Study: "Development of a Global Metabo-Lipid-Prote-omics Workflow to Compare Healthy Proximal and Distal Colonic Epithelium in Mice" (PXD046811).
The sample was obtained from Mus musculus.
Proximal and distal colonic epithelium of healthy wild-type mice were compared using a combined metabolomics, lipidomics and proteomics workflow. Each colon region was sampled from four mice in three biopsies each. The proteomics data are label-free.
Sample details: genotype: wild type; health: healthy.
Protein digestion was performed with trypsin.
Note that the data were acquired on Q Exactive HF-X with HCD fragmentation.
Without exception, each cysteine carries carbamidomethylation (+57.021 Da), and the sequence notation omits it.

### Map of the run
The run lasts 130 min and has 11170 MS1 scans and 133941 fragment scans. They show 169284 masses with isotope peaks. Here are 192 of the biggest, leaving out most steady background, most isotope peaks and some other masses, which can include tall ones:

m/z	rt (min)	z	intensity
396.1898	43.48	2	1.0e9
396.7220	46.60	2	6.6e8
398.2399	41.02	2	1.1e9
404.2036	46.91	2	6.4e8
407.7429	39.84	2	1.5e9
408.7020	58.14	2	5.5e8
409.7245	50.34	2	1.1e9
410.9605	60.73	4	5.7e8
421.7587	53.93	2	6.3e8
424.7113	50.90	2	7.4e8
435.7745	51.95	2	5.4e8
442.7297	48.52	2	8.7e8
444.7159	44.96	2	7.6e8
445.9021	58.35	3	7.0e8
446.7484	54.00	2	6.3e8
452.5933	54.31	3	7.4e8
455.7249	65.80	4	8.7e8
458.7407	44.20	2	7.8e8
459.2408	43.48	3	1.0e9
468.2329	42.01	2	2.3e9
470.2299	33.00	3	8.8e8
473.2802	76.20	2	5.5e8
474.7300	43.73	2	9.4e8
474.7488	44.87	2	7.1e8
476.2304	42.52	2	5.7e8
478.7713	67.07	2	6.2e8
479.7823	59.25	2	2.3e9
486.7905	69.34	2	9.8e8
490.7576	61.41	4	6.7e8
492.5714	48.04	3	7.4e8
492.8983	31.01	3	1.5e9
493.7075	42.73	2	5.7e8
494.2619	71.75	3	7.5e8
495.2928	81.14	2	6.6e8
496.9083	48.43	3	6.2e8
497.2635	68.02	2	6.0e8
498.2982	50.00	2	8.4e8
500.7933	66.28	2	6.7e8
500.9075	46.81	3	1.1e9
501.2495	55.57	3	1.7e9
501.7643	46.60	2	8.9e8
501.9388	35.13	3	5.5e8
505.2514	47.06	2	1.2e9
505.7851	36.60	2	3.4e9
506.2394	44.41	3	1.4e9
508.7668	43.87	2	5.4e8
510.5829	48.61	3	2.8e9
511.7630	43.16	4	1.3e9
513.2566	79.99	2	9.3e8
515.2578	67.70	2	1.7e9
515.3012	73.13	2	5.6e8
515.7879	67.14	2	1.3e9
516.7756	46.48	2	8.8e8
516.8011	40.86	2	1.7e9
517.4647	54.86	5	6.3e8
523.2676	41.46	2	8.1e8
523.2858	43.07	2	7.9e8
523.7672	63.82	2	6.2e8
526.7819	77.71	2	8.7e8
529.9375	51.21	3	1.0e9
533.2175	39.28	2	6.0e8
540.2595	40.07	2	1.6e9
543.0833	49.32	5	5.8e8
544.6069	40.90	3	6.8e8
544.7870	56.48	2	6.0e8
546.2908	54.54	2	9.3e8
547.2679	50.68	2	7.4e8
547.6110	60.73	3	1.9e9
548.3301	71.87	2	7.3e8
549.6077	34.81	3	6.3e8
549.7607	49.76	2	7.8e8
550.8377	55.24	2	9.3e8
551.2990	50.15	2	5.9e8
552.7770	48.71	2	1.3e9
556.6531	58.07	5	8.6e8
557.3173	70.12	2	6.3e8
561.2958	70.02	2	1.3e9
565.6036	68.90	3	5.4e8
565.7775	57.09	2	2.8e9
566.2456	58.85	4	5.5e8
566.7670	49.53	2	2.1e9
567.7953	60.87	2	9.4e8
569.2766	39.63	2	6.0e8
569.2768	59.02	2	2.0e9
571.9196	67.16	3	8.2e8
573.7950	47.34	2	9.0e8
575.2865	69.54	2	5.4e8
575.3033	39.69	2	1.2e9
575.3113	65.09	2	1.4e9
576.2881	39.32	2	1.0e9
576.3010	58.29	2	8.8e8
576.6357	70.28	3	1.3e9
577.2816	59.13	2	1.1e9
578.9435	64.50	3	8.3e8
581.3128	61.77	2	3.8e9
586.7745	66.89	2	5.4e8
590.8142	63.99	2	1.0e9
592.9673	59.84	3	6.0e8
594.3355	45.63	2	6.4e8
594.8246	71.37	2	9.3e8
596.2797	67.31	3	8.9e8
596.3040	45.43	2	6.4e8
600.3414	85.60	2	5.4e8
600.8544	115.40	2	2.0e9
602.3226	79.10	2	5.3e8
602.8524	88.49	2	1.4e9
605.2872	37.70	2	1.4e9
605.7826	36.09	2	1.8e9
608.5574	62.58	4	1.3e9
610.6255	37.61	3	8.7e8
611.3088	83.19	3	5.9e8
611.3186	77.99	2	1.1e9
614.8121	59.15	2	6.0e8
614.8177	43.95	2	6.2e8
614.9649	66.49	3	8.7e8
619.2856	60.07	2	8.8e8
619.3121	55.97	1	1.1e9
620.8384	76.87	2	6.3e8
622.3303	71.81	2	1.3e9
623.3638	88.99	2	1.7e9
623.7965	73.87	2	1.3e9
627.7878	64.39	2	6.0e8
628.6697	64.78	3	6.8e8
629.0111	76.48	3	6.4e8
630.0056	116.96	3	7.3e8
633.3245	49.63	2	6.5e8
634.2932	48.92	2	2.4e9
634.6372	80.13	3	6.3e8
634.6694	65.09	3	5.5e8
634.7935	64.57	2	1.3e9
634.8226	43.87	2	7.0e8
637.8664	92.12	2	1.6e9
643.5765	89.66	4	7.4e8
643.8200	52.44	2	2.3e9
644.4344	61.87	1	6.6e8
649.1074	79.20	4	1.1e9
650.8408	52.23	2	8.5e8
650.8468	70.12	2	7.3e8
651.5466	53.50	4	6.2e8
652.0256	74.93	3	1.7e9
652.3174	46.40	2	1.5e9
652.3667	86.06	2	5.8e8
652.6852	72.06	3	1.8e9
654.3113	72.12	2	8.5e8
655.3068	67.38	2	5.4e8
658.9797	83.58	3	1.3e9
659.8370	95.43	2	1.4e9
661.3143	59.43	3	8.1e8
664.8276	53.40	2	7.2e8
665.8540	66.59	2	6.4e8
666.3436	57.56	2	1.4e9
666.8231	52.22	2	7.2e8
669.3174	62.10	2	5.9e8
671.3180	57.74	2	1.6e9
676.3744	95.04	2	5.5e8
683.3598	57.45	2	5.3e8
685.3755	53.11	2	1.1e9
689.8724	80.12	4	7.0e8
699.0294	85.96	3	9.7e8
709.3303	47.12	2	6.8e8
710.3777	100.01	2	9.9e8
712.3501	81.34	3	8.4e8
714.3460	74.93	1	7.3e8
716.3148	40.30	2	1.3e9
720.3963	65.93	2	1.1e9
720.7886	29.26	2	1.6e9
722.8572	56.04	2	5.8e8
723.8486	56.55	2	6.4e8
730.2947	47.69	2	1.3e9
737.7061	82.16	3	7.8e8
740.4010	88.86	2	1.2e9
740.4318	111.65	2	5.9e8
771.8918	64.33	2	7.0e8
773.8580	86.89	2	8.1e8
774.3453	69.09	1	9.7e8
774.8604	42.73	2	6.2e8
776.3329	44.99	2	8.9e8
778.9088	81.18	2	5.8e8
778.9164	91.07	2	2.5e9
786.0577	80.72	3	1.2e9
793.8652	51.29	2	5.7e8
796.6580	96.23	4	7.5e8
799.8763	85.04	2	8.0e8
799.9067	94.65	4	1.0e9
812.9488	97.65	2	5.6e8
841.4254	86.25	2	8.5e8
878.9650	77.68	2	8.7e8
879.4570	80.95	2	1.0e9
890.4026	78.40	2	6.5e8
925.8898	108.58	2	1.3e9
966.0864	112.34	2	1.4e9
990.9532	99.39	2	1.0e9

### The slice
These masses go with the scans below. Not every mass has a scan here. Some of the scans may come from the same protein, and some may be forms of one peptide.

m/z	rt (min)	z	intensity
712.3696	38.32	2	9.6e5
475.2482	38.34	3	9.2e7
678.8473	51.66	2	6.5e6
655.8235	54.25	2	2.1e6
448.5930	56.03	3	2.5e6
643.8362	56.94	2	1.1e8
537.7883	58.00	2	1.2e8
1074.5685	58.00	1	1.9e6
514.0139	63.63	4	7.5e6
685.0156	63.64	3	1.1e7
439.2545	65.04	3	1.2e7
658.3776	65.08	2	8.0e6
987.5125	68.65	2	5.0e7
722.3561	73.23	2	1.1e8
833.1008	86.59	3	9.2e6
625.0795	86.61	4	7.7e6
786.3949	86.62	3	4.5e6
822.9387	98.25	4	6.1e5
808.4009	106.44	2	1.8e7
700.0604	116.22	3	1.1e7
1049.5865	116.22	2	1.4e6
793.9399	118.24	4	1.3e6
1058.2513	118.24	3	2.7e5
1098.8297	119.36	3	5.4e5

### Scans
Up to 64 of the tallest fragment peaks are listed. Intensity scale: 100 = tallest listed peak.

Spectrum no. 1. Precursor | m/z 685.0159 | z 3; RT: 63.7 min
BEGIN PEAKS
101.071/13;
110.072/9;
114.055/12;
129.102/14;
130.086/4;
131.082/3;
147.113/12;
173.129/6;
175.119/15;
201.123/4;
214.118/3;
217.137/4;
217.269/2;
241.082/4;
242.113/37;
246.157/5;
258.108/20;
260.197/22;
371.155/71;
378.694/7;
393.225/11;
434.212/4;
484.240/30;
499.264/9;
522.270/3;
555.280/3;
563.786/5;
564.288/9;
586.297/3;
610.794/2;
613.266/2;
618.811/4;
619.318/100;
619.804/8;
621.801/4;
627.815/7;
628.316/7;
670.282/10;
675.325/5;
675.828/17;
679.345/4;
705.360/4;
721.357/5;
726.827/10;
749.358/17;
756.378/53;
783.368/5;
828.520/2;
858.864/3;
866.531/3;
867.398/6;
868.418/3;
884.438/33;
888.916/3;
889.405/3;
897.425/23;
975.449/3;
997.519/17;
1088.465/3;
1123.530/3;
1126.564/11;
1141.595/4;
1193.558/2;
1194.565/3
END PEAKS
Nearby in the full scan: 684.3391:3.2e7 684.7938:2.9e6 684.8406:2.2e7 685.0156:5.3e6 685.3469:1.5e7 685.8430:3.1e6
Sequences that fit:
1. SDTERQNQEHNILLDIK - 90%
Protein: Keratin, type I cytoskeletal 20 (Krt20, Q9D312) (or a close relative)
Annotation:
immonium Q 101.07
immonium H 110.07
y1-H2O 129.10
y1-NH3 130.09
y1 147.11
y2 260.20
b10++ 613.27
b11++ 670.28
parent-NH3+++ 679.35
b12++ 726.83
b13++ 783.37
y7 828.52
b15-NH3++ 888.92
b15++ 897.43
b9 1088.47

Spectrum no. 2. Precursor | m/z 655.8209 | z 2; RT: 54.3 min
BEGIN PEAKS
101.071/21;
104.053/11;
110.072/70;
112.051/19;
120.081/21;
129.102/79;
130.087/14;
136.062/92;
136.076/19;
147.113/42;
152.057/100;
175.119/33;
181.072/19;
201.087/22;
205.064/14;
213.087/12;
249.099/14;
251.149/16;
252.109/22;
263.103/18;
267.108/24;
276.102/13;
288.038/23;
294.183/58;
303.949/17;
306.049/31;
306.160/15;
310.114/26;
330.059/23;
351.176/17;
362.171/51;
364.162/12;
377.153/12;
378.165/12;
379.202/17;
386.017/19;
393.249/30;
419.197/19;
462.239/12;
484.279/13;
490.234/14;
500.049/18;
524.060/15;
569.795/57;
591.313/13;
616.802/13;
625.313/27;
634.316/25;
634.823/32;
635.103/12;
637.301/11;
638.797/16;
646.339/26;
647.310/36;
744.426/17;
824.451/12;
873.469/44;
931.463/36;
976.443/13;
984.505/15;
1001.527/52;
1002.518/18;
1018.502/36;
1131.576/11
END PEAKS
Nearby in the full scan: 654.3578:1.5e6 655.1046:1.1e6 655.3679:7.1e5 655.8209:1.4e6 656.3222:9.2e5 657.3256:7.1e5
Sequences that fit:
1. (carb)-EHQEEVEVLR - 50%
Protein: Keratin, type I cytoskeletal 20 (Krt20, Q9D312) (or a close relative), if the peptide is right
Annotation:
immonium Q 101.07
immonium H 110.07
y1 175.12
b2 310.11
y9++ 569.80
parent-NH3++ 647.31
y6 744.43
y7 873.47
y8-NH3 984.51
y8 1001.53

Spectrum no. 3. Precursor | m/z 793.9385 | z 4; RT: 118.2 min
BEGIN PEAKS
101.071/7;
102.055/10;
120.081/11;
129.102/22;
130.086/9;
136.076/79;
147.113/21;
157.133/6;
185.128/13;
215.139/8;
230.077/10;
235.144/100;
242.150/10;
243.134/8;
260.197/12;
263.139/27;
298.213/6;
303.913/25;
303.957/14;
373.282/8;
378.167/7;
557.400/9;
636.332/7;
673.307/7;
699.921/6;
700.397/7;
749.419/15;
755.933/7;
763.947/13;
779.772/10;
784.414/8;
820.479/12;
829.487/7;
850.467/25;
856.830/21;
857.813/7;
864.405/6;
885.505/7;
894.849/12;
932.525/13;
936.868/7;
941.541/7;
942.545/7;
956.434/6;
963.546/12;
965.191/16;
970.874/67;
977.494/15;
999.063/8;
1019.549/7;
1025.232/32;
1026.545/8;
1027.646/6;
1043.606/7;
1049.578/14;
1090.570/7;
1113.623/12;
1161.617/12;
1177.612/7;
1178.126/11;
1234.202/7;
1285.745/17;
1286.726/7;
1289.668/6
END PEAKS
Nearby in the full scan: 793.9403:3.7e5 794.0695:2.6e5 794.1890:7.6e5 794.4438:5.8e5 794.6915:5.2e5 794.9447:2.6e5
Sequences that fit:
1. VYDNLTLQKTDLEIQIEELNKDLALLK - 99%
Protein: Keratin, type I cytoskeletal 20 (Krt20, Q9D312) (or a close relative)
Annotation:
immonium Q 101.07
immonium E 102.06
y1-H2O 129.10
y1-NH3 130.09
immonium Y 136.08
y1 147.11
internal LA-CO 157.13
internal LA 185.13
internal LT 215.14
internal DN 230.08
a2 235.14
internal LQ 242.15
internal LE 243.13
y2 260.20
b2 263.14
internal LAL 298.21
y3 373.28
b3 378.17
y5 557.40
y12++ 699.92
y13++ 763.95
y14++ 820.48
y22+++ 856.83
y24+++ 932.53
y16++ 941.54
y25+++ 970.87
y17++ 999.06
y26+++ 1025.23
y9 1027.65
y18++ 1049.58
y19++ 1113.62
b20-H2O++ 1178.13
y21++ 1234.20
y11 1285.75

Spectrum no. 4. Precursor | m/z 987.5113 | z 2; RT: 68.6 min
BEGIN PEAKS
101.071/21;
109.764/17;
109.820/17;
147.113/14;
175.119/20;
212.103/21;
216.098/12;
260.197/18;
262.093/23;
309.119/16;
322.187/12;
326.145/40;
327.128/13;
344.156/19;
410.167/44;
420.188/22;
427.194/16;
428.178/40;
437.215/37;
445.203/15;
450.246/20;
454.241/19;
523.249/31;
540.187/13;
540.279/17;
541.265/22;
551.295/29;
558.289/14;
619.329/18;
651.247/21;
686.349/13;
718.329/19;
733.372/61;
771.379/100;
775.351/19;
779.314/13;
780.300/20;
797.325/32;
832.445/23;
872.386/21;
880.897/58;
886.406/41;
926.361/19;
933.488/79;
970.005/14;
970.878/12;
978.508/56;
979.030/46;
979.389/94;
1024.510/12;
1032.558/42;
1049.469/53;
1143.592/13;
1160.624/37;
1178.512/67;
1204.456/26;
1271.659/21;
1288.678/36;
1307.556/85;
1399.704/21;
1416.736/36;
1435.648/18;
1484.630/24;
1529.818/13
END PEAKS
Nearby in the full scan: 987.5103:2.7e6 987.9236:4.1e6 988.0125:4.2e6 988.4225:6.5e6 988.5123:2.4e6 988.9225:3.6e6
Sequences that fit:
1. QSQTLQQQVTVNTEELK - 99%
Protein: Keratin, type I cytoskeletal 20 (Krt20, Q9D312) (or a close relative)
Annotation:
a1 101.07
y1 147.11
b2 216.10
y2 260.20
b3-H2O 326.15
b3-NH3 327.13
b3 344.16
b4-H2O 427.19
b4-NH3 428.18
b4 445.20
b5-H2O 540.28
b5-NH3 541.27
b5 558.29
y5 619.33
b6 686.35
y6 733.37
y7 832.45
y8 933.49
parent-H2O++ 978.51
b9-NH3 1024.51
y9 1032.56
y10-NH3 1143.59
y10 1160.62
y11-NH3 1271.66
y11 1288.68
y12-NH3 1399.70
y12 1416.74
y13 1529.82

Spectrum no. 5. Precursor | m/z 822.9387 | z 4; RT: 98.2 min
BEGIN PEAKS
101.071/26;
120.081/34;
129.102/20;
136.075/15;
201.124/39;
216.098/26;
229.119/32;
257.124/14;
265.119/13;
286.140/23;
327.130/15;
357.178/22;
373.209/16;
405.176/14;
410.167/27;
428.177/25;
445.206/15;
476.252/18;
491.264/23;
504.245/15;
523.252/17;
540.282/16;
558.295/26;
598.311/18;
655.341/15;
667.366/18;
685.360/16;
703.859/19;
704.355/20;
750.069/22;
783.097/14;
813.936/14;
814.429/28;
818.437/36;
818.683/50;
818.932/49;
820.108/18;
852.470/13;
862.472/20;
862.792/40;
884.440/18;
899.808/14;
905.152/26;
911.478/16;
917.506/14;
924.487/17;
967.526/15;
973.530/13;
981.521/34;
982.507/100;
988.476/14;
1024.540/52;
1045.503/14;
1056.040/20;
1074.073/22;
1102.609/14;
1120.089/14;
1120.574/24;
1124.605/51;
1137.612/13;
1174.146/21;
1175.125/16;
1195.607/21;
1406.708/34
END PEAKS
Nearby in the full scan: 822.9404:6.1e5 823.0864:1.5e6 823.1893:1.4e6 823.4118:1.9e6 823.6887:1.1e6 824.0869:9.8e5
Compared with scan 4, the neutral mass is about 1314.72 Da heavier. Recurring here: that scan's b2, b4 and b5.
Sequences that fit:
1. QSQTLQQQVTVNTEELKGFEVQVTELRR - 90%
Protein: Keratin, type I cytoskeletal 20 (Krt20, Q9D312) (or a close relative)
Annotation:
a1 101.07
immonium F 120.08
b2 216.10
b3-NH3 327.13
internal EVQ 357.18
b4-NH3 428.18
b4 445.21
internal FEVQ 504.25
b5-H2O 540.28
b5 558.30
y11++ 667.37
y19+++ 750.07
y20+++ 783.10
parent-H2O++++ 818.44
parent-NH3++++ 818.68
parent-NH3++++ M+1 818.93
y14++ 852.47
y16++ 967.53
y17++ 1024.54
y18++ 1074.07
y19++ 1124.61
y20++ 1174.15

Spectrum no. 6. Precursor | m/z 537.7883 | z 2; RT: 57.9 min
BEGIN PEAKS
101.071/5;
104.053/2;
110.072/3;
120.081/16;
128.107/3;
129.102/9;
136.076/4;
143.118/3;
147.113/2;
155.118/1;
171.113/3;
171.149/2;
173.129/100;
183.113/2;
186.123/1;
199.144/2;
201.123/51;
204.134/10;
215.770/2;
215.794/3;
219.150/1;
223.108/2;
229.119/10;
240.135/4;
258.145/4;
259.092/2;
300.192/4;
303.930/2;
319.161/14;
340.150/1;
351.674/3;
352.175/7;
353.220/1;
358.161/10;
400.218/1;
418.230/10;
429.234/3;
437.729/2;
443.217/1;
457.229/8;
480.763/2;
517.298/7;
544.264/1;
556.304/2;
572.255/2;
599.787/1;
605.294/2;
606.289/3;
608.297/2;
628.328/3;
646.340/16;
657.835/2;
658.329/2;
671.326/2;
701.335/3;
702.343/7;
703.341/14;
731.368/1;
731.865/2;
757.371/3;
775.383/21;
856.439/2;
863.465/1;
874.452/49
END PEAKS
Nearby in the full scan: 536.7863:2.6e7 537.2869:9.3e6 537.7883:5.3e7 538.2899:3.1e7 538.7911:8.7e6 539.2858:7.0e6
Sequences that fit:
1. TVVEEVVDGK - 99%
Protein: Keratin, type I cytoskeletal 20 (Krt20, Q9D312) (or a close relative)
Annotation:
y1-H2O 129.10
y1 147.11
internal VV-CO 171.15
a2 173.13
b2-H2O 183.11
y2-H2O 186.12
internal VV 199.14
b2 201.12
y2 204.13
internal VE 229.12
internal EE 259.09
b3 300.19
y3 319.16
internal VEE-H2O 340.15
internal VEE 358.16
y4-H2O 400.22
y4 418.23
b4 429.23
y8++ 437.73
internal EVVD 443.22
internal VVEE 457.23
y5 517.30
y6-H2O 628.33
y6 646.34
y7-H2O 757.37
y7 775.38
y8-H2O 856.44
y8 874.45

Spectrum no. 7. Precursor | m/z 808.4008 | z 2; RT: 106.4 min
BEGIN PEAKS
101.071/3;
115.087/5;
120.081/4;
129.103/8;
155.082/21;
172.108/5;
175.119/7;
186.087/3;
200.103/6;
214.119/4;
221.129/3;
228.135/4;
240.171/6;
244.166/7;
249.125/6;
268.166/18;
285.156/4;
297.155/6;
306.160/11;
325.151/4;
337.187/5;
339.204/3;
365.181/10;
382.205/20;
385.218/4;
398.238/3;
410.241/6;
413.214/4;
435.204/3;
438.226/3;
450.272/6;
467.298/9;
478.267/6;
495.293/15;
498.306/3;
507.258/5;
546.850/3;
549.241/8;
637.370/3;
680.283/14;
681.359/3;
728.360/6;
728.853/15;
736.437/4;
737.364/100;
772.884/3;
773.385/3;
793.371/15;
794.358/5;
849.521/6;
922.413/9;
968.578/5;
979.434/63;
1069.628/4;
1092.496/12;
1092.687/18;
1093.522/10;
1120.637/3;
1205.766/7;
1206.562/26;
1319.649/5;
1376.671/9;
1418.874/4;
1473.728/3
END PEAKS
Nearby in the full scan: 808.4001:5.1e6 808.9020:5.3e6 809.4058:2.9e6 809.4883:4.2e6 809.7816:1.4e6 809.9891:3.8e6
Sequences that fit:
1. AAPGLNLGEIMNEMR - 99%
Protein: Keratin, type I cytoskeletal 20 (Krt20, Q9D312) (or a close relative)
Annotation:
a2 115.09
internal PG 155.08
y1 175.12
internal LN 228.14
internal PGL 268.17
internal GLN 285.16
b4 297.16
y2 306.16
internal APGL 339.20
internal GLNL 398.24
b5 410.24
y3 435.20
internal PGLNL 495.29
b6-NH3 507.26
y4 549.24
b7 637.37
y5 680.28
y13-H2O++ 728.36
y13-NH3++ 728.85
y13++ 737.36
y14++ 772.88
y14++ M+1 773.39
y6 793.37
y7 922.41
y8 979.43
y10 1206.56
y11 1319.65
y12 1376.67
y13 1473.73

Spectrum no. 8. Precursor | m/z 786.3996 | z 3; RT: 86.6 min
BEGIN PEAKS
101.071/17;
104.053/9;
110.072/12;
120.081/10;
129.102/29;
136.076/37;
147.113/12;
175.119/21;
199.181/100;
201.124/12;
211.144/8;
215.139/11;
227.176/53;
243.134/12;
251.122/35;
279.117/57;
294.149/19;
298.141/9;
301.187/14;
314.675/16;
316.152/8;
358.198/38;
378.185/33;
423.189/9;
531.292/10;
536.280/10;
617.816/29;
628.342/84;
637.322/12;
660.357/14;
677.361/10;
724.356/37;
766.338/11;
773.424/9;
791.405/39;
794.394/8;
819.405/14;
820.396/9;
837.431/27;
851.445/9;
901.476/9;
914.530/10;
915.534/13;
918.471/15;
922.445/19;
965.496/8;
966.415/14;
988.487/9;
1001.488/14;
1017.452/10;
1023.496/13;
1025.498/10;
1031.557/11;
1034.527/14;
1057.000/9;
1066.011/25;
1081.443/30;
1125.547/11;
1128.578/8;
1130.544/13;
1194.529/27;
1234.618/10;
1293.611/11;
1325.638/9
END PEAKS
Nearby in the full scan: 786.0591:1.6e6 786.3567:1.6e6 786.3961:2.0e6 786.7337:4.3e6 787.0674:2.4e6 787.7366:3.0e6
Sequences that fit:
1. LLEGEDIKTTEYQLSTLEM(ox)K - 99%
Protein: Keratin, type I cytoskeletal 20 (Krt20, Q9D312) (or a close relative)
Annotation:
immonium Q 101.07
immonium M 104.05
y1-H2O 129.10
immonium Y 136.08
y1 147.11
a2 199.18
b2 227.18
y2 294.15
y3 423.19
y4 536.28
y5 637.32
y6-CH4SO 660.36
y6 724.36
y13++ 794.39
y7 837.43
y8 965.50
y17++ 1001.49
y18-H2O++ 1057.00
y18++ 1066.01
y9 1128.58
Further peaks fit a co-eluting peptide: MFVLDEADEM(ox)LSR (2+, m/z 786.35): y1 175.12, b2 279.12, b3 378.19, y6 766.34, y8 966.42, y9 1081.44, y10 1194.53

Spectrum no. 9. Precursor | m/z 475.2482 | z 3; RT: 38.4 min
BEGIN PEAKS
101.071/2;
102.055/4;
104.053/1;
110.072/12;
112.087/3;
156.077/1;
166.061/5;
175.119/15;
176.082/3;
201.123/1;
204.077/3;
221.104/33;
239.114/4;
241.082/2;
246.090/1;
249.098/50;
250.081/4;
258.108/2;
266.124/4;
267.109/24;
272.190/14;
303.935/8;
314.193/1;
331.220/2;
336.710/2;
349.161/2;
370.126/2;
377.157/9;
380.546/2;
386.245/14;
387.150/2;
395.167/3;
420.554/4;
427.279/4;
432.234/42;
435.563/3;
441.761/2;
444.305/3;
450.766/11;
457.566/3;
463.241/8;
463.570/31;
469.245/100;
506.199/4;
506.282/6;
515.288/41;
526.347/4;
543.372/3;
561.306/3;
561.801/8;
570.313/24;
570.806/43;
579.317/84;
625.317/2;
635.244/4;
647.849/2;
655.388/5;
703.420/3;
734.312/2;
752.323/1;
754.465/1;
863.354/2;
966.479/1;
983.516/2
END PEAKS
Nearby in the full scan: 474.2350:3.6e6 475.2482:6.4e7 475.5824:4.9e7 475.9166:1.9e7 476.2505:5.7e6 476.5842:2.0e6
Sequences that fit:
1. EHQEEVEVLRR - 99%
Protein: Keratin, type I cytoskeletal 20 (Krt20, Q9D312) (or a close relative)
Annotation:
immonium Q 101.07
a1 102.06
immonium H 110.07
immonium R-NH3 112.09
y1 175.12
a2 239.11
b2-H2O 249.10
internal QE 258.11
internal HQ 266.12
b2 267.11
y4++ 272.19
y2-NH3 314.19
y2 331.22
y5++ 336.71
b3-H2O 377.16
y6++ 386.25
internal QEE 387.15
b3 395.17
y3-NH3 427.28
y10+++ 432.23
y7-H2O++ 441.76
y3 444.31
y7++ 450.77
parent-H2O+++ 469.25
b4-H2O 506.20
y8-H2O++ 506.28
y8++ 515.29
y4-NH3 526.35
y4 543.37
y9-H2O++ 570.31
y9-NH3++ 570.81
y9++ 579.32
b10++ 625.32
b5-H2O 635.24
y10++ 647.85
y5-NH3 655.39
b6-H2O 734.31
b6 752.32
b7-H2O 863.35

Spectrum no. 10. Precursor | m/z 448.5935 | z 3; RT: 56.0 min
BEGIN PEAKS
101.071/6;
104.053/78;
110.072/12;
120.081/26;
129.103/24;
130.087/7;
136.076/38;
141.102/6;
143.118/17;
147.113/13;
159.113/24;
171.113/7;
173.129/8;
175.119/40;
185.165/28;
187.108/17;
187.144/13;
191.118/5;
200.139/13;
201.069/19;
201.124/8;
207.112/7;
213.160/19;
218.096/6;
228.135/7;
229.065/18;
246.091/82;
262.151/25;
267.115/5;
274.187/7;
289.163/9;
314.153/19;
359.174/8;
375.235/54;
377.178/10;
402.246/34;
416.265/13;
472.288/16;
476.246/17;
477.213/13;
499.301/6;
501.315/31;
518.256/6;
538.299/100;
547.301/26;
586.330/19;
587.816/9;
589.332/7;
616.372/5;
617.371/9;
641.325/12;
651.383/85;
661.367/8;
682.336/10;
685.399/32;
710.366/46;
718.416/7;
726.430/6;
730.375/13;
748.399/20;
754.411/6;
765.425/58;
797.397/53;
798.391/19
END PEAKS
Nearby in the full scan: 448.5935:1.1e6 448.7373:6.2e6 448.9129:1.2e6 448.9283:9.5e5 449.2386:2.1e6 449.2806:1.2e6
Sequences that fit:
1. GTTKVDAGLVLNR - 90%
Protein: Serine hydrolase-like protein (Serhl, Q9EPB5)
Annotation:
y1 175.12
y2 289.16
y3 402.25
y4 501.32
b8 730.38

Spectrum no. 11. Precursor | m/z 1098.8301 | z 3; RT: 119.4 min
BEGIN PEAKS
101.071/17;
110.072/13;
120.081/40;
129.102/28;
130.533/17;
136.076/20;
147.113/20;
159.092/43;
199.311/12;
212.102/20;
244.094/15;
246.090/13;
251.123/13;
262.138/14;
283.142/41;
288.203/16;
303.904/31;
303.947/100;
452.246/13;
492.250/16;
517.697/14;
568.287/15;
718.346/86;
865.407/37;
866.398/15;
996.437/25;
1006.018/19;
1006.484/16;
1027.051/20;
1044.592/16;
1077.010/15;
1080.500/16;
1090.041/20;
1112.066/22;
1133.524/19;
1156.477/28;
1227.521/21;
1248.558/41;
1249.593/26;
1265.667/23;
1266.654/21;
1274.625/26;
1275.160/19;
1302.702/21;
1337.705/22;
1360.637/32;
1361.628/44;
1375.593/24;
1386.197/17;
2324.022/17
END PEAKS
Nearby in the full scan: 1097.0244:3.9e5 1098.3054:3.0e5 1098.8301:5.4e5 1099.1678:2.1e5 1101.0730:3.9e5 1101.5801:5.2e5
Sequences that fit:
1. WNQFTLLGHSFGGCVGGTFACMFPEMVDK at M+1 - 85%
Protein: Serine hydrolase-like protein (Serhl, Q9EPB5)
Annotation:
immonium Q 101.07
immonium H 110.07
immonium F 120.08
y1-H2O 129.10
y1 147.11
immonium W 159.09
y2 262.14
y4 492.25
y6 718.35
y7 865.41
y8 996.44
y9 1156.48
y10 1227.52

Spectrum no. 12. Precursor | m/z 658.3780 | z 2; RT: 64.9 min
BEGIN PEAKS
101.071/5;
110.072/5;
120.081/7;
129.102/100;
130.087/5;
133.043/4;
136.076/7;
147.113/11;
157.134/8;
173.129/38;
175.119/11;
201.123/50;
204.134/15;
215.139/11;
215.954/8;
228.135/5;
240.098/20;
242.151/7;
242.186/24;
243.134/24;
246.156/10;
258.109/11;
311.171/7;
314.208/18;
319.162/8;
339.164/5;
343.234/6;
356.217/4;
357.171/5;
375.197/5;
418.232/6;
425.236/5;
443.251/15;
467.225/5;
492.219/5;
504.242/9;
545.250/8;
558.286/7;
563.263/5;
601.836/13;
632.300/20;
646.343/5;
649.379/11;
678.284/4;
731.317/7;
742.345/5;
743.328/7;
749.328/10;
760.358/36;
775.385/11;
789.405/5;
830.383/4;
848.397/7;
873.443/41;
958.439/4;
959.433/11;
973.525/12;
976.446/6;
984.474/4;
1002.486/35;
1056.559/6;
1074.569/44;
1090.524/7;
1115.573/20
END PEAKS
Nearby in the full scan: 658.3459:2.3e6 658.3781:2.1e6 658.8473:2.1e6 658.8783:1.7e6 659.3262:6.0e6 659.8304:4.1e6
Compared with scan 6, this peptide measures about 241.18 Da heavier. The peaks in common include scan 6's y1, y2, y3, y4, y6 and y7.
Sequences that fit:
1. IKTVVEEVVDGK - 99%
Protein: Keratin, type I cytoskeletal 20 (Krt20, Q9D312) (or a close relative)
Annotation:
y1-H2O 129.10
y1-NH3 130.09
y1 147.11
y2 204.13
b2 242.19
y3 319.16
b3 343.23
y4 418.23
y11++ 601.84
y6 646.34
parent-H2O++ 649.38
y7 775.39
y9 973.53
y10-H2O 1056.56
y10 1074.57
Further peaks fit a co-eluting peptide: SLLEIQQEEAR (2+, m/z 658.35): y1 175.12, b2 201.12, y2 246.16, b3 314.21, y3 375.20, b4 443.25, y4 504.24, y5 632.30, y6 760.36, y7 873.44, y8 1002.49, y9 1115.57

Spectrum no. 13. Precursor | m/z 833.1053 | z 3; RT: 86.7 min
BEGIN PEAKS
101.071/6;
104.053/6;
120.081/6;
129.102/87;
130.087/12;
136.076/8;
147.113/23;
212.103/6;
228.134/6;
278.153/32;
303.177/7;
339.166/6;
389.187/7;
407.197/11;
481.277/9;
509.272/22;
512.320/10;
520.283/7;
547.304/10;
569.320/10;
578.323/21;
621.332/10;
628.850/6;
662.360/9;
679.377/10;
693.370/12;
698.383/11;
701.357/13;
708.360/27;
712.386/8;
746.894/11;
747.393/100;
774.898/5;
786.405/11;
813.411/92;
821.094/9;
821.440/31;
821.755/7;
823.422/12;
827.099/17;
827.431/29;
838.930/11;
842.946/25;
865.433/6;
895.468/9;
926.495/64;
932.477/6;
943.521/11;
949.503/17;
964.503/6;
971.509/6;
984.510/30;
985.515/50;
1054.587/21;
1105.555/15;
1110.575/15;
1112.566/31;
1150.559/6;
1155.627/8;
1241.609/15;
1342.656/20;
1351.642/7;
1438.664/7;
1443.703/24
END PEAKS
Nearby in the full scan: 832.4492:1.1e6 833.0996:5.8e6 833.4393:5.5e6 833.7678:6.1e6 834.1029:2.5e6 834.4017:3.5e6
Sequences that fit:
1. RLLEGEDIKTTEYQLSTLEMK - 90%
Protein: Keratin, type I cytoskeletal 20 (Krt20, Q9D312) (or a close relative)
Annotation:
immonium Q 101.07
immonium M 104.05
y1-H2O 129.10
y1-NH3 130.09
immonium Y 136.08
y1 147.11
y2 278.15
y3-H2O 389.19
y3 407.20
b4 512.32
y4 520.28
b10-H2O++ 569.32
b10++ 578.32
y5 621.33
b11++ 628.85
b12++ 693.37
b6 698.38
y6 708.36
b13++ 774.90
y13++ 786.41
b7 813.41
y7 821.44
parent-H2O+++ 827.10
parent-NH3+++ 827.43
b14++ 838.93
y14++ 842.95
b15++ 895.47
b8 926.50
y8-NH3 932.48
y8 949.50
b9 1054.59
y19-H2O++ 1105.56
b19++ 1110.58
y9 1112.57
b10 1155.63
y10 1241.61
y11 1342.66
y12 1443.70

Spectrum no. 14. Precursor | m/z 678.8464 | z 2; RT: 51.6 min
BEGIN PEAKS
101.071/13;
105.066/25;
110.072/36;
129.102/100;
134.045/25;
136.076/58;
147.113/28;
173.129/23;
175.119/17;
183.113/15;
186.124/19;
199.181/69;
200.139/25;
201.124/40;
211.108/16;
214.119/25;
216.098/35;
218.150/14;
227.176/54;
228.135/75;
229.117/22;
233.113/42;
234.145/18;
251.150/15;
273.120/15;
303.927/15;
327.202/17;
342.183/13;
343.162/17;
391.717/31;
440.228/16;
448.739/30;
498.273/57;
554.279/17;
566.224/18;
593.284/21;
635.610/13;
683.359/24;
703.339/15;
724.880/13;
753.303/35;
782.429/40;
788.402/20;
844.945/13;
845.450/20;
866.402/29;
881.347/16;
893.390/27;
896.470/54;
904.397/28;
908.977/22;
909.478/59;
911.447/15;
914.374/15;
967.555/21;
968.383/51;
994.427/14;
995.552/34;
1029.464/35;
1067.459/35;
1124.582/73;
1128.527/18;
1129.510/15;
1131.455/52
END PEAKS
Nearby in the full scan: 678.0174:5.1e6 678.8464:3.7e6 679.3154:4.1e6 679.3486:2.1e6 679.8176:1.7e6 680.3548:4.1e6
Sequences that fit:
1. RQLGNNVNVEVD - 99%
Protein: Keratin, type I cytoskeletal 20 (Krt20, Q9D312) (or a close relative)
Annotation:
immonium Q 101.07
y1 134.05
y2 233.11
b6++ 342.18
internal NVE 343.16
b7++ 391.72
b8-NH3++ 440.23
b8++ 448.74
b9++ 498.27
b10-NH3++ 554.28
b6 683.36
b7 782.43
b8 896.47
b10 1124.58

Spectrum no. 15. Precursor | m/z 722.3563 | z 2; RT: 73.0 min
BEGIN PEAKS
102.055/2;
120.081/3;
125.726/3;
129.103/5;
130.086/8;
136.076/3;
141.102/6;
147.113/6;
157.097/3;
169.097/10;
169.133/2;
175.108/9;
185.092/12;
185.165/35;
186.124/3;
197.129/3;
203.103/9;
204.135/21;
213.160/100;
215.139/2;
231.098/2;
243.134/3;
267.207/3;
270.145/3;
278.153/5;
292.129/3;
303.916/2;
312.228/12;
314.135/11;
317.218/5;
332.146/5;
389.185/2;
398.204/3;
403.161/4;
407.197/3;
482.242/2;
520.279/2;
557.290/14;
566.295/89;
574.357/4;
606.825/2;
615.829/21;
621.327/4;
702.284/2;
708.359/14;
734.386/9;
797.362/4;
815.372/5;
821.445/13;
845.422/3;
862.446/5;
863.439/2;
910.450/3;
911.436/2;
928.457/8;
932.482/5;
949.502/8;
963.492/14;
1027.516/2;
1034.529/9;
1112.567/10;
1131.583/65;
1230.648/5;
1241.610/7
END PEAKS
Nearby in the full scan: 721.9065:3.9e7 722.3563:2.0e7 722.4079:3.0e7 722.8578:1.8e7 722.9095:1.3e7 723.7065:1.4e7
Relative to scan 13, this peptide measures about 1053.60 Da lighter. The peaks in common include scan 13's y3, y4, y5, y6, y7, y8, y9 and y10.
Sequences that fit:
1. TTEYQLSTLEMK - 99%
Protein: Keratin, type I cytoskeletal 20 (Krt20, Q9D312) (or a close relative)
Annotation:
immonium E 102.06
y1-H2O 129.10
y1-NH3 130.09
immonium Y 136.08
y1 147.11
a2 175.11
b2-H2O 185.09
b2 203.10
y2 278.15
b3-H2O 314.14
b3 332.15
y3-H2O 389.19
y3 407.20
y4 520.28
y5 621.33
y6 708.36
y7 821.45
y8-NH3 932.48
y8 949.50
y9 1112.57
y10 1241.61
Further peaks fit a co-eluting peptide: LVVPATQCGSLIGK (2+, m/z 721.91): y2 204.14, b2 213.16, b3 312.23, y3 317.22, y6 574.36, y7 734.39, y8 862.45, y9 963.49, y10 1034.53, y11 1131.58, y12 1230.65

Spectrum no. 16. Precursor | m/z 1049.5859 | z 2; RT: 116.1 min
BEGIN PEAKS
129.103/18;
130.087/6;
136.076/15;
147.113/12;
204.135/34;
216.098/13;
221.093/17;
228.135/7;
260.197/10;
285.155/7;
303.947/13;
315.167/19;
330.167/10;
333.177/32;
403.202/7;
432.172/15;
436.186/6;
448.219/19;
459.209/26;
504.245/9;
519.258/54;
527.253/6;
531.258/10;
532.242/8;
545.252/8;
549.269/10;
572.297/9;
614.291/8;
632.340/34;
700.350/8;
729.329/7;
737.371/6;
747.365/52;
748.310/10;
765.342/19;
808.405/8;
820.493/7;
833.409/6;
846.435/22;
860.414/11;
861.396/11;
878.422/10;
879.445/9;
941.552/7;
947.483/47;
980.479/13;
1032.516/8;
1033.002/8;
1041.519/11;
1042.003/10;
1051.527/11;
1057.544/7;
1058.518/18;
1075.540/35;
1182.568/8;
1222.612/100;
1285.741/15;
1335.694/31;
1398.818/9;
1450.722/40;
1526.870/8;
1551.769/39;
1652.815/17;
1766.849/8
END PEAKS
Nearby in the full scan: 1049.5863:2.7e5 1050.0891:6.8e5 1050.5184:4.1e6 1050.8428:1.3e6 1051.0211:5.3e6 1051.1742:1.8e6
Relative to scan 3, the neutral mass is about 1074.57 Da lighter. The peaks in common include that scan's y1, y2, y11, y14++ and y16++.
Sequences that fit:
1. TDLEIQIEELNKDLALLK - 90%
Protein: Keratin, type I cytoskeletal 20 (Krt20, Q9D312) (or a close relative)
Annotation:
y1-H2O 129.10
y1-NH3 130.09
y1 147.11
y2 260.20
b3 330.17
b4 459.21
b5 572.30
b6 700.35
y14++ 820.49
y16++ 941.55
y11 1285.74
y12 1398.82
y13 1526.87
Further peaks fit a co-eluting peptide: YGINTTDIFQTVDLWEGK (2+, m/z 1050.52): y2 204.14, b2 221.09, y3 333.18, b4 448.22, y4 519.26, b5 549.27, y5 632.34, y6 747.37, b7 765.34, y7 846.44, b8 878.42, y8 947.48, y9 1075.54, y10 1222.61, y11 1335.69, y12 1450.72, y13 1551.77, y14 1652.82

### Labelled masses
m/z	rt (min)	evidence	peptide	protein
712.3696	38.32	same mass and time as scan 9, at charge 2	EHQEEVEVLRR	Krt20 (or a close relative)
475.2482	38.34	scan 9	EHQEEVEVLRR	Krt20 (or a close relative)
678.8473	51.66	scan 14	RQLGNNVNVEVD	Krt20 (or a close relative)
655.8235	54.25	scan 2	(carb)-EHQEEVEVLR (uncertain)	Krt20 (or a close relative), if the peptide is right
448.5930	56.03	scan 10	GTTKVDAGLVLNR	Serhl
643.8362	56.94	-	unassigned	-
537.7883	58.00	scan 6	TVVEEVVDGK	Krt20 (or a close relative)
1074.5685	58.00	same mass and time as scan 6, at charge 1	TVVEEVVDGK	Krt20 (or a close relative)
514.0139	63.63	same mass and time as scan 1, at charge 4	SDTERQNQEHNILLDIK	Krt20 (or a close relative)
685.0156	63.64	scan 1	SDTERQNQEHNILLDIK	Krt20 (or a close relative)
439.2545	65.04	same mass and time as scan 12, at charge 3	IKTVVEEVVDGK	Krt20 (or a close relative)
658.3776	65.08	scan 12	IKTVVEEVVDGK	Krt20 (or a close relative)
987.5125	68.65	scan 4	QSQTLQQQVTVNTEELK	Krt20 (or a close relative)
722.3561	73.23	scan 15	TTEYQLSTLEMK	Krt20 (or a close relative)
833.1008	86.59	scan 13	RLLEGEDIKTTEYQLSTLEMK	Krt20 (or a close relative)
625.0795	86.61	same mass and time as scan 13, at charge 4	RLLEGEDIKTTEYQLSTLEMK	Krt20 (or a close relative)
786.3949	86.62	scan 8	LLEGEDIKTTEYQLSTLEM(ox)K	Krt20 (or a close relative)
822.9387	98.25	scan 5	QSQTLQQQVTVNTEELKGFEVQVTELRR	Krt20 (or a close relative)
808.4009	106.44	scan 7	AAPGLNLGEIMNEMR	Krt20 (or a close relative)
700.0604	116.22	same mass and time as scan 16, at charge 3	TDLEIQIEELNKDLALLK	Krt20 (or a close relative)
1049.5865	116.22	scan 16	TDLEIQIEELNKDLALLK	Krt20 (or a close relative)
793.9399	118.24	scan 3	VYDNLTLQKTDLEIQIEELNKDLALLK	Krt20 (or a close relative)
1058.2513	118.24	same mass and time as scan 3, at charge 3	VYDNLTLQKTDLEIQIEELNKDLALLK	Krt20 (or a close relative)
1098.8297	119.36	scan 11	WNQFTLLGHSFGGCVGGTFACMFPEMVDK at M+1	Serhl

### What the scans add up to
- Scans 1, 3, 4, 5, 6, 7, 8, 9, 12, 13, 14, 15 and 16: 13 peptides of Keratin, type I cytoskeletal 20 (Krt20, Q9D312). These scans cover residues 186-212, 214-250, 271-298, 351-367, 379-399 and 407-418 of its 431 residues. Scan 2 may belong here too.
- Scans 10 and 11: 2 peptides of Serine hydrolase-like protein (Serhl, Q9EPB5). These scans cover residues 93-121 and 193-205 of its 311 residues.